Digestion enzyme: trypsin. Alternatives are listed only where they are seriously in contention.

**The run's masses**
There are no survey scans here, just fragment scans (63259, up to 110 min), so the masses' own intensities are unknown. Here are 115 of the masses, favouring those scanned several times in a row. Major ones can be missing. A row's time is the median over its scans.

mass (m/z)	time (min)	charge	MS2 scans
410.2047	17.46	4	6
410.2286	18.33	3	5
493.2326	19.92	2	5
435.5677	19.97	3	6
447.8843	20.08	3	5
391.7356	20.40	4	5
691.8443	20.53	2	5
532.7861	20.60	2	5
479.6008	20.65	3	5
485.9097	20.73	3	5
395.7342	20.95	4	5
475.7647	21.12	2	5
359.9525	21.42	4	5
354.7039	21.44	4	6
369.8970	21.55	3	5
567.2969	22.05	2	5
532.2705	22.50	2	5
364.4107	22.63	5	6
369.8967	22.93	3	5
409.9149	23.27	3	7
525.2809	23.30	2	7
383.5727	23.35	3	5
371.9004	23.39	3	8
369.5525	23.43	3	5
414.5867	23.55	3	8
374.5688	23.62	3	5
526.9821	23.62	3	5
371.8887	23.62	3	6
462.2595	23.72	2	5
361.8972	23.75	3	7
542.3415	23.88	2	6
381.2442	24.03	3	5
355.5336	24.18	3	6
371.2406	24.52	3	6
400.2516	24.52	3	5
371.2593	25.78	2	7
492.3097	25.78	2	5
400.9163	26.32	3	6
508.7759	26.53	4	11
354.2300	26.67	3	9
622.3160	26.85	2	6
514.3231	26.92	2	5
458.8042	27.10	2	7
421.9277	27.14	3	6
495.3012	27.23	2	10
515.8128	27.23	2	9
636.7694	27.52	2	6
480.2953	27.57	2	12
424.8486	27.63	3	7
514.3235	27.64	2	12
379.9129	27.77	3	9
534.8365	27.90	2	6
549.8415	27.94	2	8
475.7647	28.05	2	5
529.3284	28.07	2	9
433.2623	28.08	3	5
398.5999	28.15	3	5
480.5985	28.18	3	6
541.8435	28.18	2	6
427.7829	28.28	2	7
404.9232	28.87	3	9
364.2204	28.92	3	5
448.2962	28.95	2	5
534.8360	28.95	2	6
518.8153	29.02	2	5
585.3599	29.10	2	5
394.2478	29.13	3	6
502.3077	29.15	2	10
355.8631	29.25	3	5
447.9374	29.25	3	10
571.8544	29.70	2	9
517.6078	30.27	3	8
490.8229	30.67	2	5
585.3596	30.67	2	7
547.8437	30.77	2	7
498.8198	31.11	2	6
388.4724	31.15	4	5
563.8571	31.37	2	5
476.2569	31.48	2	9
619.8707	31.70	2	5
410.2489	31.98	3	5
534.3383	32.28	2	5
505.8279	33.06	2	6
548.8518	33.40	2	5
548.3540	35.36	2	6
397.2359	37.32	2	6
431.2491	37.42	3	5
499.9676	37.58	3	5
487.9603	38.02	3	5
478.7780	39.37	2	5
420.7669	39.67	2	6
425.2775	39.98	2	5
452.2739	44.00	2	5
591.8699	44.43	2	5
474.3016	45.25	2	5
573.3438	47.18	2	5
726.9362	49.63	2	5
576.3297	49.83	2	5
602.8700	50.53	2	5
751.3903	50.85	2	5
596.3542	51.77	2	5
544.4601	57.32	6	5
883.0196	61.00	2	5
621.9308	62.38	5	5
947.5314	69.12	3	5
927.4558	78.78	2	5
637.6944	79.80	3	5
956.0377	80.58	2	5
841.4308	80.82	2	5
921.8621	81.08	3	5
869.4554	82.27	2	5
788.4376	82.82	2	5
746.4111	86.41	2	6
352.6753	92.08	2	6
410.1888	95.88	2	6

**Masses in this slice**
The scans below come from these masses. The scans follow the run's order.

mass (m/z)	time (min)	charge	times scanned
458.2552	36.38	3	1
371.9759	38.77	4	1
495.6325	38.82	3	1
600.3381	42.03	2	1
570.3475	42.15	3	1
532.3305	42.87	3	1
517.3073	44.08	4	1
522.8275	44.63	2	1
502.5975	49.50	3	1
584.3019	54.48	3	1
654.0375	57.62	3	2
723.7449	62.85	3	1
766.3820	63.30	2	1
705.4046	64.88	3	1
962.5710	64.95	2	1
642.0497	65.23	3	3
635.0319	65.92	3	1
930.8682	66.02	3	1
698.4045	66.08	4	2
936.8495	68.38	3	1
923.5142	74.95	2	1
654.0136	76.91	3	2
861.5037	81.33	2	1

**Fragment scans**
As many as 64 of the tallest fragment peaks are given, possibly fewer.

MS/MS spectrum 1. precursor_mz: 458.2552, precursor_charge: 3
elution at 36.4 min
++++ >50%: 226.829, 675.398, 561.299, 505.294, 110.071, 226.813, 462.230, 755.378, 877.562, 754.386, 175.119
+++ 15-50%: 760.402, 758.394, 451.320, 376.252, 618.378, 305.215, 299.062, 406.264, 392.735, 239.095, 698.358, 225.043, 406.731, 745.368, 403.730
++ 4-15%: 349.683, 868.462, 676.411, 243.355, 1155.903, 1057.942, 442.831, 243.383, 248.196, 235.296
Peaks accounted for:
| m/z | ion |
|---|---|
| 110.071 | imm(H) |
| 175.119 | y1 |
| 305.215 | cleaved tag |
| 349.683 | y6++ |
| 376.252 | b1 |
| 406.731 | b5++ |
| 462.230 | y4 |
| 505.294 | b2 |
| 561.299 | y5 |
| 618.378 | b3 |
| 675.398 | b4 |
| 698.358 | y6 |
| 755.378 | y7 |
| 868.462 | y8 |
Putative peptide: [TMTpro]-AEIGHVSAER
Confidence: 99%
Also possible: n/a

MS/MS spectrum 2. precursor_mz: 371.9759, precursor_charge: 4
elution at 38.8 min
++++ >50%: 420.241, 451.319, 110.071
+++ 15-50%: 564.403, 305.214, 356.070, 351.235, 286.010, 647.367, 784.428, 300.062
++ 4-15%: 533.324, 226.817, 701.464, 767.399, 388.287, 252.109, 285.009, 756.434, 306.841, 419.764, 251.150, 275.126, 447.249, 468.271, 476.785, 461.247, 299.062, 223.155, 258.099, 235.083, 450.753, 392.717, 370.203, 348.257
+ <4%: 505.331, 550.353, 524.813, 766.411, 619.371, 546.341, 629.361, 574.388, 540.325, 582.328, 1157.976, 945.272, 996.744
Peaks accounted for:
| m/z | ion |
|---|---|
| 110.071 | imm(H) |
| 223.155 | internal HL-CO |
| 251.150 | internal HL |
| 252.109 | internal NH |
| 275.126 | internal HH |
| 305.214 | cleaved tag |
| 351.235 | y3++ |
| 392.717 | b4++ |
| 419.764 | y4++ |
| 420.241 | b1 |
| 451.319 | y1 |
| 461.247 | b5++ |
| 468.271 | y5-NH3++ |
| 476.785 | y5++ |
| 505.331 | a2 |
| 524.813 | y6-NH3++ |
| 533.324 | b2 |
| 564.403 | y2 |
| 619.371 | a3 |
| 629.361 | b3-H2O |
| 647.367 | b3 |
| 701.464 | y3 |
| 756.434 | a4 |
| 766.411 | b4-H2O |
| 767.399 | b4-NH3 |
| 784.428 | b4 |
Putative peptide: [TMTpro]-DLNHHLK[TMTpro]
Confidence: 99%
Also possible: n/a

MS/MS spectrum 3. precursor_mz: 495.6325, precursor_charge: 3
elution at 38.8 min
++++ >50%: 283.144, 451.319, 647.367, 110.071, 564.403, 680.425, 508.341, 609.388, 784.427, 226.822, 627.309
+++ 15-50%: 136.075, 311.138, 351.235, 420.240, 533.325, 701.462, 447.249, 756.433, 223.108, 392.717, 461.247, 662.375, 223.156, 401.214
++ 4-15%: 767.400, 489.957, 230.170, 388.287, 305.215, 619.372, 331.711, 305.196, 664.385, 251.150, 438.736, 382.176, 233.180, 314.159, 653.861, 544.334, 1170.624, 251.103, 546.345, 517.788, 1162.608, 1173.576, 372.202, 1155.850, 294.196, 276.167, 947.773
Same neutral mass as scan 2, in a different charge state and at about the same time. Shared peaks include that scan's b3, b4, b4++, b5++, y1, y2, y3 and y3++.
Peaks accounted for:
| m/z | ion |
|---|---|
| 110.071 | imm(H) |
| 223.156 | internal HL-CO |
| 251.150 | internal HL |
| 305.215 | cleaved tag |
| 351.235 | y3++ |
| 392.717 | b4++ |
| 420.240 | b1 |
| 451.319 | y1 |
| 461.247 | b5++ |
| 489.957 | precursor-NH3+++ |
| 517.788 | b6++ |
| 533.325 | b2 |
| 564.403 | y2 |
| 619.372 | a3 |
| 647.367 | b3 |
| 701.462 | y3 |
| 756.433 | a4 |
| 767.400 | b4-NH3 |
| 784.427 | b4 |
Putative peptide: [TMTpro]-DLNHHLK[TMTpro]
Confidence: 99%
Also possible: n/a

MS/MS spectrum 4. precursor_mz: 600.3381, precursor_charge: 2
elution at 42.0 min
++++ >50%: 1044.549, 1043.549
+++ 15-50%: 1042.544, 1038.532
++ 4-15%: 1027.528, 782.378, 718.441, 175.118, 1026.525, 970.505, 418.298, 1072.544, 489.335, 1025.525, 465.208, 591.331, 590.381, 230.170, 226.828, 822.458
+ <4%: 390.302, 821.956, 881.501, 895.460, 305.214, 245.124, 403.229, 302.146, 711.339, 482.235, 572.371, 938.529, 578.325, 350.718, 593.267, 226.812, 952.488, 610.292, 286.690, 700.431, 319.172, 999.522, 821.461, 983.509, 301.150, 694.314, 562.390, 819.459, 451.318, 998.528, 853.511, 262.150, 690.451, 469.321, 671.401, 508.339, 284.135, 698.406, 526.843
Peaks accounted for:
| m/z | ion |
|---|---|
| 175.118 | y1 |
| 245.124 | y2-NH3 |
| 262.150 | y2 |
| 301.150 | internal ATQ |
| 302.146 | y3-NH3 |
| 305.214 | cleaved tag |
| 319.172 | y3 |
| 390.302 | a1 |
| 418.298 | b1 |
| 465.208 | y4-NH3 |
| 482.235 | y4 |
| 489.335 | b2 |
| 562.390 | a3 |
| 572.371 | b3-H2O |
| 590.381 | b3 |
| 591.331 | precursor-H2O++ |
| 593.267 | y5-NH3 |
| 610.292 | y5 |
| 694.314 | y6-NH3 |
| 700.431 | b4-H2O |
| 711.339 | y6 |
| 718.441 | b4 |
| 782.378 | y7 |
| 853.511 | a5 |
| 881.501 | b5 |
| 938.529 | b6 |
Putative peptide: [TMTpro]-LATQYGSR
Confidence: 99%
Also possible: n/a

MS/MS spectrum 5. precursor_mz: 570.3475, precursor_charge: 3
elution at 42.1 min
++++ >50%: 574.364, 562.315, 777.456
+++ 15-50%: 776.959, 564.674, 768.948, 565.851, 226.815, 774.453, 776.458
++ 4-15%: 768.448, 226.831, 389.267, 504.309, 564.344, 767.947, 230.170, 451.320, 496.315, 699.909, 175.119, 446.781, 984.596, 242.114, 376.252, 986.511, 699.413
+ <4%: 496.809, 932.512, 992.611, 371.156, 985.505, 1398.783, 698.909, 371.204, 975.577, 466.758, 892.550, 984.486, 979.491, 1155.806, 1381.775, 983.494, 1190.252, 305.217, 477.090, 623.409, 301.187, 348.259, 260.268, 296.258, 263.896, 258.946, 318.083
Peaks accounted for:
| m/z | ion |
|---|---|
| 175.119 | y1 |
| 305.217 | cleaved tag |
| 348.259 | a1 |
| 371.204 | internal DVR |
| 376.252 | b1 |
| 389.267 | y4++ |
| 446.781 | y5++ |
| 466.758 | b6++ |
| 562.315 | b3 |
| 564.344 | precursor-H2O+++ |
| 564.674 | precursor-NH3+++ |
| 565.851 | y7-NH3++ |
| 574.364 | y7++ |
| 892.550 | y5 |
| 932.512 | b6 |
Putative peptide: [TMTpro]-AADVRDIGK[TMTpro]R
Confidence: 65%
Also possible: n/a

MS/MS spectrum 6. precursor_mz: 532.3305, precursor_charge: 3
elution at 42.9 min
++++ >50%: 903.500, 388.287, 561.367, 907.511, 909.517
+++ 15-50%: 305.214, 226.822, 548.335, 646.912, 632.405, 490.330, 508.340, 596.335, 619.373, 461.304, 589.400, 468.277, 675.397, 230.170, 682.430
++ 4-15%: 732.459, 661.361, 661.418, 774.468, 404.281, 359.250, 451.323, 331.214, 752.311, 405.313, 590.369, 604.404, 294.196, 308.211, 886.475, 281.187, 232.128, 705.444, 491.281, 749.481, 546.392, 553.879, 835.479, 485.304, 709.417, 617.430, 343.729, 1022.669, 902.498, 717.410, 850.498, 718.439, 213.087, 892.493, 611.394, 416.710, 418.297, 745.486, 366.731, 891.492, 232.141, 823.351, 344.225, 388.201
Peaks accounted for:
| m/z | ion |
|---|---|
| 232.128 | y2 |
| 281.187 | b3++ |
| 305.214 | cleaved tag |
| 561.367 | b3 |
| 589.400 | b6++ |
| 632.405 | b4 |
| 646.912 | b7++ |
| 682.430 | b8++ |
| 745.486 | b5 |
| 850.498 | y5 |
Putative peptide: AGK[TMTpro]ALK[TMTpro]DAVN
Confidence: 99%
Also possible: n/a

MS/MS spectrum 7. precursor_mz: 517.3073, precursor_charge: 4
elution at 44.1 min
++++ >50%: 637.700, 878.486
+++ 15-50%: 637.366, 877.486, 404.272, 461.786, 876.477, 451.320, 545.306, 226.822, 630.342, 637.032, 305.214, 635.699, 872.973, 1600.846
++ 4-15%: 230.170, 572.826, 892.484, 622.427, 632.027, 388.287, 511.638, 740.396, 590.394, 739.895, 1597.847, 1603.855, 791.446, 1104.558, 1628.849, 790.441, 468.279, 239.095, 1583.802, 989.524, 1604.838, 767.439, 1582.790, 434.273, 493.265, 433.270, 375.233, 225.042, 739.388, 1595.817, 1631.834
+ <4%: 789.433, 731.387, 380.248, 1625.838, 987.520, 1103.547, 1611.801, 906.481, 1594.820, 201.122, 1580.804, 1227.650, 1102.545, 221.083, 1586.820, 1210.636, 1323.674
Peaks accounted for:
| m/z | ion |
|---|---|
| 305.214 | cleaved tag |
| 404.272 | y4++ |
| 451.320 | y1 |
| 461.786 | y5++ |
| 468.279 | b1 |
| 572.826 | b4++ |
| 590.394 | y2-NH3 |
| 630.342 | b5++ |
Putative peptide: [TMTpro]-YEK[TMTpro]DDSIRK[TMTpro]
Confidence: 98%
Also possible: n/a

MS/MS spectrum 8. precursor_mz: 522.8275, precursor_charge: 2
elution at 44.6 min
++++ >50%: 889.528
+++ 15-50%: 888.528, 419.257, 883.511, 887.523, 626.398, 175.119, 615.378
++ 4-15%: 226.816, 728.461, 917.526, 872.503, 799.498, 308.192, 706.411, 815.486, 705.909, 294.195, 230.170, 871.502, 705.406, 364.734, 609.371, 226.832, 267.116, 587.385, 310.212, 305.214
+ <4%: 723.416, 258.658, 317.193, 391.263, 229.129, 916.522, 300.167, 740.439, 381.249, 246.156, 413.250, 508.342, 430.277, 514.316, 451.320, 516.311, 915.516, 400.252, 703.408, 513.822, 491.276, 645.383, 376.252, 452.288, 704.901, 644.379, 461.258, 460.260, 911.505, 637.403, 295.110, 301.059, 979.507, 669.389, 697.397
Peaks accounted for:
| m/z | ion |
|---|---|
| 175.119 | y1 |
| 229.129 | y2-NH3 |
| 246.156 | y2 |
| 300.167 | y3-NH3 |
| 305.214 | cleaved tag |
| 310.212 | internal PVL |
| 317.193 | y3 |
| 381.249 | internal PVLA |
| 391.263 | a1 |
| 413.250 | y4-NH3 |
| 419.257 | b1 |
| 430.277 | y4 |
| 452.288 | internal PVLAA |
| 513.822 | precursor-H2O++ |
| 514.316 | precursor-NH3++ |
| 516.311 | b2 |
| 587.385 | a3 |
| 609.371 | y6-NH3 |
| 615.378 | b3 |
| 626.398 | y6 |
| 728.461 | b4 |
| 799.498 | b5 |
Putative peptide: [TMTpro]-NPVLAAR
Confidence: 99%
Also possible: n/a

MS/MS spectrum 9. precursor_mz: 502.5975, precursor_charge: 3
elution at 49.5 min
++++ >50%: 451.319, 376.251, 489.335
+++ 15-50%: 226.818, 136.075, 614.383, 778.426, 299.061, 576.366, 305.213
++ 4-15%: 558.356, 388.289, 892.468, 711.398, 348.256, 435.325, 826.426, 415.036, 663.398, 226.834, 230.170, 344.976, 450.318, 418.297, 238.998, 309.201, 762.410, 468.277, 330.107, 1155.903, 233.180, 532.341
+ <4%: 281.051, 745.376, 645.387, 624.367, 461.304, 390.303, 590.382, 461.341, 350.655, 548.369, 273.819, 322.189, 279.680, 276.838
Peaks accounted for: -
Putative peptide: no peptide assigned

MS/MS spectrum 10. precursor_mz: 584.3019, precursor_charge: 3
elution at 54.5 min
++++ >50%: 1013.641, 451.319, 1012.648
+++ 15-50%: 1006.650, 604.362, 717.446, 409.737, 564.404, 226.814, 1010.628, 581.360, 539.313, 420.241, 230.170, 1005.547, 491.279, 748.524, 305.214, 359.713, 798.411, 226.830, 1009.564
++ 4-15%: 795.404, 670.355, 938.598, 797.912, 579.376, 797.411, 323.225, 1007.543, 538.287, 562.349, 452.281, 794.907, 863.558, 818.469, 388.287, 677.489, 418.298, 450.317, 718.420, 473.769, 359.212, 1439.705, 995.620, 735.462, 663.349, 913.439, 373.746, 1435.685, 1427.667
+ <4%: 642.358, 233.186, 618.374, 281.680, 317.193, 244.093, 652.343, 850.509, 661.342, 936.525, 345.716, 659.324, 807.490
Peaks accounted for:
| m/z | ion |
|---|---|
| 281.680 | y2-NH3++ |
| 305.214 | cleaved tag |
| 451.319 | y1 |
| 452.281 | b1 |
| 539.313 | b2 |
| 562.349 | y2-NH3 |
| 579.376 | y2 |
| 642.358 | a3 |
| 652.343 | b3-H2O |
| 670.355 | b3 |
| 798.411 | b4 |
| 913.439 | b5 |
Putative peptide: [TMTpro]-FSMQDSGDQK[TMTpro]
Confidence: 99%
Also possible: n/a

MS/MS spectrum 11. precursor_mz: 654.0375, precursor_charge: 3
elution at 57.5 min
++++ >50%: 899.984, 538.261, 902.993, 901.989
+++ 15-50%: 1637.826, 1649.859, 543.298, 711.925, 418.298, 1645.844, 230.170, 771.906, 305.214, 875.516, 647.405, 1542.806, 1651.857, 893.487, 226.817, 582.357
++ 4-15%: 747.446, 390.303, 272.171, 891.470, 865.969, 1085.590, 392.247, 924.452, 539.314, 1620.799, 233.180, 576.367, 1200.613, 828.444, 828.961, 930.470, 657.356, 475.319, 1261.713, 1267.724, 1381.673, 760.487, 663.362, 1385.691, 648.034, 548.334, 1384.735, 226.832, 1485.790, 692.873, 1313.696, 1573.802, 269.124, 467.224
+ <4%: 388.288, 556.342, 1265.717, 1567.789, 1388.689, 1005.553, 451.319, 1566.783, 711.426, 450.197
Peaks accounted for:
| m/z | ion |
|---|---|
| 305.214 | cleaved tag |
| 390.303 | a1 |
| 418.298 | b1 |
| 450.197 | y3-NH3 |
| 467.224 | y3 |
| 475.319 | b2 |
| 538.261 | y4 |
| 543.298 | y6++ |
| 576.367 | b3 |
| 647.405 | b4 |
| 648.034 | precursor-H2O+++ |
| 657.356 | y8++ |
| 663.362 | internal DK[TMTpro]D |
| 692.873 | y9++ |
| 711.925 | b8++ |
| 747.446 | b9++ |
| 760.487 | b5 |
| 771.906 | y11++ |
| 875.516 | b6 |
| 893.487 | b11++ |
| 1085.590 | y6 |
| 1200.613 | y7 |
| 1313.696 | y8 |
| 1384.735 | y9 |
| 1485.790 | y10 |
| 1542.806 | y11 |
Putative peptide: [TMTpro]-IGTAIDK[TMTpro]DAYER
Confidence: 99%
Also possible: n/a

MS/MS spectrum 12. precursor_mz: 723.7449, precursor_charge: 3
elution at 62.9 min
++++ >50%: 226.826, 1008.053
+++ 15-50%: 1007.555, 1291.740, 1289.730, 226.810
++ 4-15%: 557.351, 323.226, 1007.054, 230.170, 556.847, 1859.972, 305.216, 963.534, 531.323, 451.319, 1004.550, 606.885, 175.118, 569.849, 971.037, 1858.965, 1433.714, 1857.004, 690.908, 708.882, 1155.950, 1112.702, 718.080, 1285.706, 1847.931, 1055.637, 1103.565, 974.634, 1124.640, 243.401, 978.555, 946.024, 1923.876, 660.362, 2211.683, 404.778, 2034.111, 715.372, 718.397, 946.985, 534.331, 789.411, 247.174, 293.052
Peaks accounted for:
| m/z | ion |
|---|---|
| 175.118 | y1 |
| 305.216 | cleaved tag |
| 404.778 | b2++ |
| 531.323 | y5 |
| 534.331 | b4++ |
| 569.849 | b5++ |
| 660.362 | y6 |
| 690.908 | b7++ |
| 718.080 | precursor-NH3+++ |
| 789.411 | y7 |
Putative peptide: [TMTpro]-K[TMTpro]AMQALEEEGVVTR
Confidence: 90%
Also possible: n/a

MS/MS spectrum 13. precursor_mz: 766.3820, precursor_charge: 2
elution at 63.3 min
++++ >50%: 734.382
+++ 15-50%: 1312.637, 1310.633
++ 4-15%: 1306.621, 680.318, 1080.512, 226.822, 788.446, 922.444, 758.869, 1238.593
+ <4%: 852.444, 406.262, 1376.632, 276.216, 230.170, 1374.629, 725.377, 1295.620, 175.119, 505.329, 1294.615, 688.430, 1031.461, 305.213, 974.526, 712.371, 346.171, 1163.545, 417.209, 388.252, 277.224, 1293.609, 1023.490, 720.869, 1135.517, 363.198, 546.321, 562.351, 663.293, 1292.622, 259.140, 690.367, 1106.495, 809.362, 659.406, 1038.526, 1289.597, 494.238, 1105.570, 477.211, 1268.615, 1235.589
Peaks accounted for:
| m/z | ion |
|---|---|
| 175.119 | y1 |
| 259.140 | y2-NH3 |
| 305.213 | cleaved tag |
| 346.171 | y3-NH3 |
| 363.198 | y3 |
| 477.211 | y4-NH3 |
| 494.238 | y4 |
| 546.321 | b3-CH4SO |
| 659.406 | b4-CH4SO |
| 663.293 | y5-NH3 |
| 680.318 | y5 |
| 734.382 | precursor-CH4SO++ |
| 788.446 | b5-CH4SO |
| 809.362 | y6 |
| 852.444 | b5 |
| 922.444 | y7 |
| 974.526 | b6-CH4SO |
| 1023.490 | y8 |
| 1038.526 | b6 |
| 1080.512 | y9 |
| 1105.570 | b7-CH4SO |
| 1238.593 | b8-H2O |
Putative peptide: [TMTpro]-M[Oxidation]GTIEWMSTR
Confidence: 99%
Also possible: n/a

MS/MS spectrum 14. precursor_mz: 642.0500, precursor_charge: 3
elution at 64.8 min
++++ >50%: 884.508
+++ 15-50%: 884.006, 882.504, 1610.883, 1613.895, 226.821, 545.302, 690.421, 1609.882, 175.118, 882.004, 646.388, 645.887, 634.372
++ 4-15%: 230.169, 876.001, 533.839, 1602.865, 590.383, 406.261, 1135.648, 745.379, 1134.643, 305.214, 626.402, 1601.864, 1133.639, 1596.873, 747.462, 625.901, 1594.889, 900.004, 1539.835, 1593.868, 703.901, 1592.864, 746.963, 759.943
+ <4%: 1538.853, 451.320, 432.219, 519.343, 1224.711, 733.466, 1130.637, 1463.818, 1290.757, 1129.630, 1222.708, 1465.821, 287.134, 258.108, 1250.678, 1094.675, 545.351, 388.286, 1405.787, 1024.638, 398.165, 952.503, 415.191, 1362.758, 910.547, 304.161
Peaks accounted for:
| m/z | ion |
|---|---|
| 175.118 | y1 |
| 287.134 | y2-NH3 |
| 304.161 | y2 |
| 305.214 | cleaved tag |
| 406.261 | b1 |
| 415.191 | y3-NH3 |
| 432.219 | y3 |
| 519.343 | b2 |
| 533.839 | b4++ |
| 545.302 | y4 |
| 590.383 | b5++ |
| 625.901 | b6++ |
| 626.402 | b6++ iso1 |
| 634.372 | b3 |
| 645.887 | y8++ |
| 646.388 | y8++ iso1 |
| 690.421 | b7++ |
| 745.379 | y6 |
| 746.963 | b8++ |
| 747.462 | b8++ iso1 |
| 759.943 | y10++ |
| 1290.757 | y8 |
| 1405.787 | y9 |
Putative peptide: [TMTpro]-TIDK[TMTpro]LAELQER
Confidence: 99%
Also possible: n/a

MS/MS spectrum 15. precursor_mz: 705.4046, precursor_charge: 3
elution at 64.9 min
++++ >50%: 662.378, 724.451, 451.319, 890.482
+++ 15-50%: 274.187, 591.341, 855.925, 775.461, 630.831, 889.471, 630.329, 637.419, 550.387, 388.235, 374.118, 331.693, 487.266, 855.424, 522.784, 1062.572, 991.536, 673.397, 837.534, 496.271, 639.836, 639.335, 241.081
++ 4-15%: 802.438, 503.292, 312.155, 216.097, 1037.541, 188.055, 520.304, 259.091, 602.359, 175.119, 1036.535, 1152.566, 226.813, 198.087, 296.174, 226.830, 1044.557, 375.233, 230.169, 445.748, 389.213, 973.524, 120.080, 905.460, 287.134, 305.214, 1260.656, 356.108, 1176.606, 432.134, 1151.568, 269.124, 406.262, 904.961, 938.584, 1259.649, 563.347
Peaks accounted for:
| m/z | ion |
|---|---|
| 198.087 | internal NT-H2O |
| 216.097 | internal NT |
| 269.124 | internal TAN-H2O |
| 287.134 | internal TAN |
| 305.214 | cleaved tag |
| 406.262 | b1 |
| 451.319 | y1 |
| 520.304 | b2 |
| 550.387 | y2 |
| 563.347 | a3 |
| 591.341 | b3 |
| 637.419 | y3 |
| 662.378 | b4 |
| 724.451 | y4 |
| 775.461 | b5 |
| 837.534 | y5 |
| 890.482 | b6 |
| 938.584 | y6 |
| 973.524 | b7-H2O |
| 991.536 | b7 |
| 1044.557 | b8-H2O |
| 1062.572 | b8 |
| 1176.606 | b9 |
| 1259.649 | b10-H2O |
| 1260.656 | b10-H2O iso1 |
Putative peptide: [TMTpro]-TNAALDTANTISSVK[TMTpro]
Confidence: 99%
Also possible: n/a

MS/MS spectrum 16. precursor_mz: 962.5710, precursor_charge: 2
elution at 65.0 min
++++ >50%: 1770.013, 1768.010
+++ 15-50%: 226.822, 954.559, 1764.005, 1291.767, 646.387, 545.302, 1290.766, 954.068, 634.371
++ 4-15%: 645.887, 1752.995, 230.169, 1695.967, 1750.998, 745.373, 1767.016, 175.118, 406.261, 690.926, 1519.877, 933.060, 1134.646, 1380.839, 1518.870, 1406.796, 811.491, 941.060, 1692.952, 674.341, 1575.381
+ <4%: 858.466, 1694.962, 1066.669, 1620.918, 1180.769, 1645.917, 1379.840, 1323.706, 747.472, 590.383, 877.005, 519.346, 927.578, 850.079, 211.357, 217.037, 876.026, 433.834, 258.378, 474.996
Same neutral mass as scan 14, in a different charge state and at about the same time. The peaks in common include scan 14's b2, b3, b5++, y1, y4, y6, y8 and y8++.
Peaks accounted for:
| m/z | ion |
|---|---|
| 175.118 | y1 |
| 406.261 | b1 |
| 519.346 | b2 |
| 545.302 | y4 |
| 590.383 | b5++ |
| 634.371 | b3 |
| 645.887 | y8++ |
| 674.341 | y5 |
| 745.373 | y6 |
| 858.466 | y7 |
| 1066.669 | b4 |
| 1290.766 | y8 |
| 1291.767 | y8 iso1 |
| 1379.840 | b7 |
| 1518.870 | y10 |
| 1519.877 | y10 iso1 |
Putative peptide: [TMTpro]-TIDK[TMTpro]LAELQER
Confidence: 99%
Also possible: n/a

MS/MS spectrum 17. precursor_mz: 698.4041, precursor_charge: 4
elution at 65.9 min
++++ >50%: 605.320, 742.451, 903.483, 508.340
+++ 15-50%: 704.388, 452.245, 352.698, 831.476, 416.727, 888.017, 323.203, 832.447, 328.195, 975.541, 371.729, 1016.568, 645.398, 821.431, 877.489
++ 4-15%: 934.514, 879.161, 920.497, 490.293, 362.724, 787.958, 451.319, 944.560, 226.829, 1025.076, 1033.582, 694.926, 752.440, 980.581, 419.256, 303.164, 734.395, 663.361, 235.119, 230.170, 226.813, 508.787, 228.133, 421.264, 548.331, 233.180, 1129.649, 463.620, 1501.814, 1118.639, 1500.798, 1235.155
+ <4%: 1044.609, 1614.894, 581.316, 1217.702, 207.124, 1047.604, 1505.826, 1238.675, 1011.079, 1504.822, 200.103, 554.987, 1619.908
Peaks accounted for:
| m/z | ion |
|---|---|
| 200.103 | internal QA |
| 207.124 | internal PH-CO |
| 228.133 | internal VQ |
| 235.119 | internal PH |
| 323.203 | y3++ |
| 371.729 | y4++ |
| 419.256 | b1 |
| 421.264 | y5++ |
| 451.319 | y1 |
| 463.620 | y7+++ |
| 490.293 | b2 |
| 508.340 | y2 |
| 548.331 | internal DK[TMTpro] |
| 605.320 | b3 |
| 645.398 | y3 |
| 663.361 | internal DK[TMTpro]D |
| 694.926 | y7++ |
| 704.388 | b4 |
| 734.395 | internal ADK[TMTpro]D |
| 742.451 | y4 |
| 752.440 | y8++ |
| 787.958 | y9++ |
| 831.476 | y10++ |
| 832.447 | b5 |
| 888.017 | y11++ |
| 903.483 | b6 |
| 944.560 | y12++ |
| 975.541 | b13++ |
| 1016.568 | b7 |
| 1025.076 | b14++ |
| 1129.649 | b8 |
Putative peptide: [TMTpro]-NADVQAIISADK[TMTpro]DVPHGK[TMTpro]
Confidence: 99%
Also possible: n/a

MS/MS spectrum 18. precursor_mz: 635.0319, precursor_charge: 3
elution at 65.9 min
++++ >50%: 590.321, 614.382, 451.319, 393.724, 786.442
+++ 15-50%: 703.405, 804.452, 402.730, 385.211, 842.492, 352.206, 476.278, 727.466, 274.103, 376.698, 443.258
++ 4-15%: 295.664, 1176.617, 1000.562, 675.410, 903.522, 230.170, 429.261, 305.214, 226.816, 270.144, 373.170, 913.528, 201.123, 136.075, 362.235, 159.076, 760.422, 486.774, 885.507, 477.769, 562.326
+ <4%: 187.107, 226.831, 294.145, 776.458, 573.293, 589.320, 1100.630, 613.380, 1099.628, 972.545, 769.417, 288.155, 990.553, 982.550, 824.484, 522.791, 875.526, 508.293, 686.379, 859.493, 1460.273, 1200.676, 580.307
Peaks accounted for:
| m/z | ion |
|---|---|
| 136.075 | imm(Y) |
| 159.076 | internal SA |
| 187.107 | internal VS |
| 201.123 | internal TV |
| 270.144 | internal TVS-H2O |
| 274.103 | internal SAD |
| 288.155 | internal TVS |
| 305.214 | cleaved tag |
| 362.235 | b1 |
| 373.170 | internal VSAD |
| 451.319 | y1 |
| 476.278 | b2 |
| 562.326 | a3 |
| 573.293 | b3-NH3 |
| 590.321 | b3 |
| 614.382 | y2 |
| 675.410 | a4 |
| 686.379 | b4-NH3 |
| 703.405 | b4 |
| 727.466 | y3 |
| 776.458 | a5 |
| 786.442 | b5-H2O |
| 804.452 | b5 |
| 824.484 | y4-H2O |
| 842.492 | y4 |
| 875.526 | a6 |
| 885.507 | b6-H2O |
| 903.522 | b6 |
| 913.528 | y5 |
| 972.545 | b7-H2O |
| 982.550 | y6-H2O |
| 990.553 | b7 |
| 1000.562 | y6 |
| 1099.628 | y7 |
| 1100.630 | y7 iso1 |
| 1176.617 | b9 |
| 1200.676 | y8 |
Putative peptide: [TMTpro]-GNNLTVSADLYK[TMTpro]
Confidence: 99%
Also possible: n/a

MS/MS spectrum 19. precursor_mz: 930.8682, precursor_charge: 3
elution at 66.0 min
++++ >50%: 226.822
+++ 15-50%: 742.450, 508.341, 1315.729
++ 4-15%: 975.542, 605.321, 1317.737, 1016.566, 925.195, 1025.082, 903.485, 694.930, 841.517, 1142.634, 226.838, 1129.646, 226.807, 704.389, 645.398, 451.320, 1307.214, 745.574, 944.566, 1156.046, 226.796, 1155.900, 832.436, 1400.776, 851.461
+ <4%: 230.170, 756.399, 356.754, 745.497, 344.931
Same neutral mass as scan 17, in a different charge state and at about the same time. Recurring here: scan 17's b13++, b14++, y1, y2, y3, y4, y7++ and y12++.
Peaks accounted for:
| m/z | ion |
|---|---|
| 451.320 | y1 |
| 508.341 | y2 |
| 605.321 | b3 |
| 645.398 | y3 |
| 694.930 | y7++ |
| 704.389 | b4 |
| 742.450 | y4 |
| 832.436 | b5 |
| 841.517 | y5 |
| 903.485 | b6 |
| 925.195 | precursor-NH3+++ |
| 944.566 | y12++ |
| 975.542 | b13++ |
| 1016.566 | b7 |
| 1025.082 | b14++ |
| 1129.646 | b8 |
| 1142.634 | y16-NH3++ |
Putative peptide: [TMTpro]-NADVQAIISADK[TMTpro]DVPHGK[TMTpro]
Confidence: 99%
Also possible: n/a

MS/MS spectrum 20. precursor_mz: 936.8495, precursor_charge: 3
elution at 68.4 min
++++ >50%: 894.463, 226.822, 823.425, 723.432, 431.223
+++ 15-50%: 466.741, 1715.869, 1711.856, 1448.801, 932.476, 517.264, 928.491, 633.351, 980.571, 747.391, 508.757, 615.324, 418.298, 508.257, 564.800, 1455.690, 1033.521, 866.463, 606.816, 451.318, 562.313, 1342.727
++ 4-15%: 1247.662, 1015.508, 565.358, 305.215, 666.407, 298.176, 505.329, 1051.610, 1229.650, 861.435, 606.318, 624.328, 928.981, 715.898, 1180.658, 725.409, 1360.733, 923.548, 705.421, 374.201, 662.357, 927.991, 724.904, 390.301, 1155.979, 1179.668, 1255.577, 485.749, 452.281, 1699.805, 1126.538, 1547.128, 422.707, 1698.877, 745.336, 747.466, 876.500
Peaks accounted for:
| m/z | ion |
|---|---|
| 305.215 | cleaved tag |
| 451.318 | y1 |
| 562.313 | b3 |
| 565.358 | y2 |
| 633.351 | b4 |
| 666.407 | y3 |
| 705.421 | y4-H2O |
| 715.898 | y13-H2O++ |
| 723.432 | y4 |
| 724.904 | y13++ |
| 725.409 | y13++ iso1 |
| 747.391 | b5 |
| 861.435 | b6 |
| 923.548 | y6 |
| 932.476 | b7 |
| 980.571 | y7 |
| 1015.508 | b8-H2O |
| 1033.521 | b8 |
| 1051.610 | y8 |
| 1179.668 | y10 |
| 1229.650 | b10-H2O |
| 1247.662 | b10 |
| 1342.727 | b11-H2O |
| 1360.733 | b11 |
| 1448.801 | y13 |
Putative peptide: [TMTpro]-DAAANNATLTLPATGAAGSLGTNK[TMTpro]
Confidence: 99%
Also possible: n/a
Probable co-eluting peptide: [TMTpro]-LSLEEANQAMHGLR/2 at m/z 937.00, with b2 505.329, b5 876.500, y10 1126.538, y11 1255.577, y13 1455.690, b13 1698.877

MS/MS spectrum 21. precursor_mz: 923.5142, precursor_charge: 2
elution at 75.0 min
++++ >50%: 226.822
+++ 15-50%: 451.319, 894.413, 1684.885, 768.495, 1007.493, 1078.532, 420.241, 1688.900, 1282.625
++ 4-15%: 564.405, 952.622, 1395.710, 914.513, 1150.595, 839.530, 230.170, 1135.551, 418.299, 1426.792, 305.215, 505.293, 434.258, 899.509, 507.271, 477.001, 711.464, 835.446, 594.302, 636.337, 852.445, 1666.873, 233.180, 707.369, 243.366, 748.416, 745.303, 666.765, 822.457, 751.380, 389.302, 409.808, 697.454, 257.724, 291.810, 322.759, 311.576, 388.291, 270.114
Peaks accounted for:
| m/z | ion |
|---|---|
| 305.215 | cleaved tag |
| 420.241 | b1 |
| 451.319 | y1 |
| 507.271 | b2 |
| 564.405 | y2 |
| 594.302 | b3 |
| 711.464 | y3 |
| 768.495 | y4 |
| 839.530 | y5 |
| 894.413 | b6 |
| 914.513 | precursor-H2O++ |
| 952.622 | y6 |
| 1007.493 | b7 |
| 1078.532 | b8 |
| 1135.551 | b9 |
| 1282.625 | b10 |
| 1395.710 | b11 |
| 1426.792 | y11 |
Putative peptide: [TMTpro]-DSSGQDLAGFLK[TMTpro]
Confidence: 99%
Also possible: n/a

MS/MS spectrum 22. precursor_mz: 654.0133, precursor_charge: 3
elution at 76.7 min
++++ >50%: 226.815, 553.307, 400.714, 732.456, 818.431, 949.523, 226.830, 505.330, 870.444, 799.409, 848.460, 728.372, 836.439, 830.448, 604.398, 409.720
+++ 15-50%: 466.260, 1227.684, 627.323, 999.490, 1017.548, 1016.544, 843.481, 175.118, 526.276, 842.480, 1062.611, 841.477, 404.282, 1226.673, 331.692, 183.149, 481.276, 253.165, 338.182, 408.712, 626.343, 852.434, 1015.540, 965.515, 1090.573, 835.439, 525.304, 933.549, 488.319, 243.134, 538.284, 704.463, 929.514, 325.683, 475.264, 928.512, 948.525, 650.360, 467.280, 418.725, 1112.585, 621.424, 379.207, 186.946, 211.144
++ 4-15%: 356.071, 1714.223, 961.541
Peaks accounted for:
| m/z | ion |
|---|---|
| 175.118 | y1 |
| 253.165 | b2-NH3 |
| 325.683 | b6++ |
| 379.207 | y3 |
| 481.276 | b9++ |
| 526.276 | y4 |
| 538.284 | internal PPTLE |
| 553.307 | b5 |
| 627.323 | y5 |
| 650.360 | b6 |
| 728.372 | y6 |
| 799.409 | y7 |
| 830.448 | b8-H2O |
| 848.460 | b8 |
| 852.434 | y8-H2O |
| 870.444 | y8 |
| 933.549 | a9 |
| 961.541 | b9 |
| 999.490 | y9 |
Putative peptide: LRPGEPPTLEAATTFFGR
Confidence: 99%
Also possible: n/a

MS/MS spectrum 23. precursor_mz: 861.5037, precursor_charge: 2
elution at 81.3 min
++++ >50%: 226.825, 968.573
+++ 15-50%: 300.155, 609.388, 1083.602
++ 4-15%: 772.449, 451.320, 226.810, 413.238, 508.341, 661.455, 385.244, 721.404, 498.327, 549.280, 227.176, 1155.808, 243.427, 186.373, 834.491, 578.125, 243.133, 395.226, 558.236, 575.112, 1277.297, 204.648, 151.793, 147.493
Peaks accounted for:
| m/z | ion |
|---|---|
| 227.176 | internal IL |
| 243.133 | b2 |
| 300.155 | b3 |
| 385.244 | a4 |
| 395.226 | b4-H2O |
| 413.238 | b4 |
| 451.320 | y1 |
| 508.341 | y2 |
| 609.388 | y3 |
| 772.449 | y4 |
| 968.573 | y6 |
| 1083.602 | y7 |
Putative peptide: LEGILLDPVYTGK[TMTpro]
Confidence: 99%
Also possible: n/a

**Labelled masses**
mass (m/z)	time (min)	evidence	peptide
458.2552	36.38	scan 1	[TMTpro]-AEIGHVSAER
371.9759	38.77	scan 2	[TMTpro]-DLNHHLK[TMTpro]
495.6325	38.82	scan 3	[TMTpro]-DLNHHLK[TMTpro]
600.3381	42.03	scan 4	[TMTpro]-LATQYGSR
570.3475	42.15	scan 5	[TMTpro]-AADVRDIGK[TMTpro]R (uncertain)
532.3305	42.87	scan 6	AGK[TMTpro]ALK[TMTpro]DAVN
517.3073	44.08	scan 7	[TMTpro]-YEK[TMTpro]DDSIRK[TMTpro]
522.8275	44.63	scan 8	[TMTpro]-NPVLAAR
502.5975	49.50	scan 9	no label
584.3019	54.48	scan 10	[TMTpro]-FSMQDSGDQK[TMTpro]
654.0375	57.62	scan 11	[TMTpro]-IGTAIDK[TMTpro]DAYER
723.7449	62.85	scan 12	[TMTpro]-K[TMTpro]AMQALEEEGVVTR
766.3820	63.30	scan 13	[TMTpro]-M[Oxidation]GTIEWMSTR
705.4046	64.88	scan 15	[TMTpro]-TNAALDTANTISSVK[TMTpro]
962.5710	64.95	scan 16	[TMTpro]-TIDK[TMTpro]LAELQER
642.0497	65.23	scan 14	[TMTpro]-TIDK[TMTpro]LAELQER
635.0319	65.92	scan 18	[TMTpro]-GNNLTVSADLYK[TMTpro]
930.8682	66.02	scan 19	[TMTpro]-NADVQAIISADK[TMTpro]DVPHGK[TMTpro]
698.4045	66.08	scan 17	[TMTpro]-NADVQAIISADK[TMTpro]DVPHGK[TMTpro]
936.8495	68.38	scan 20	[TMTpro]-DAAANNATLTLPATGAAGSLGTNK[TMTpro]
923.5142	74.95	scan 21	[TMTpro]-DSSGQDLAGFLK[TMTpro]
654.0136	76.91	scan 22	LRPGEPPTLEAATTFFGR
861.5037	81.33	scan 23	LEGILLDPVYTGK[TMTpro]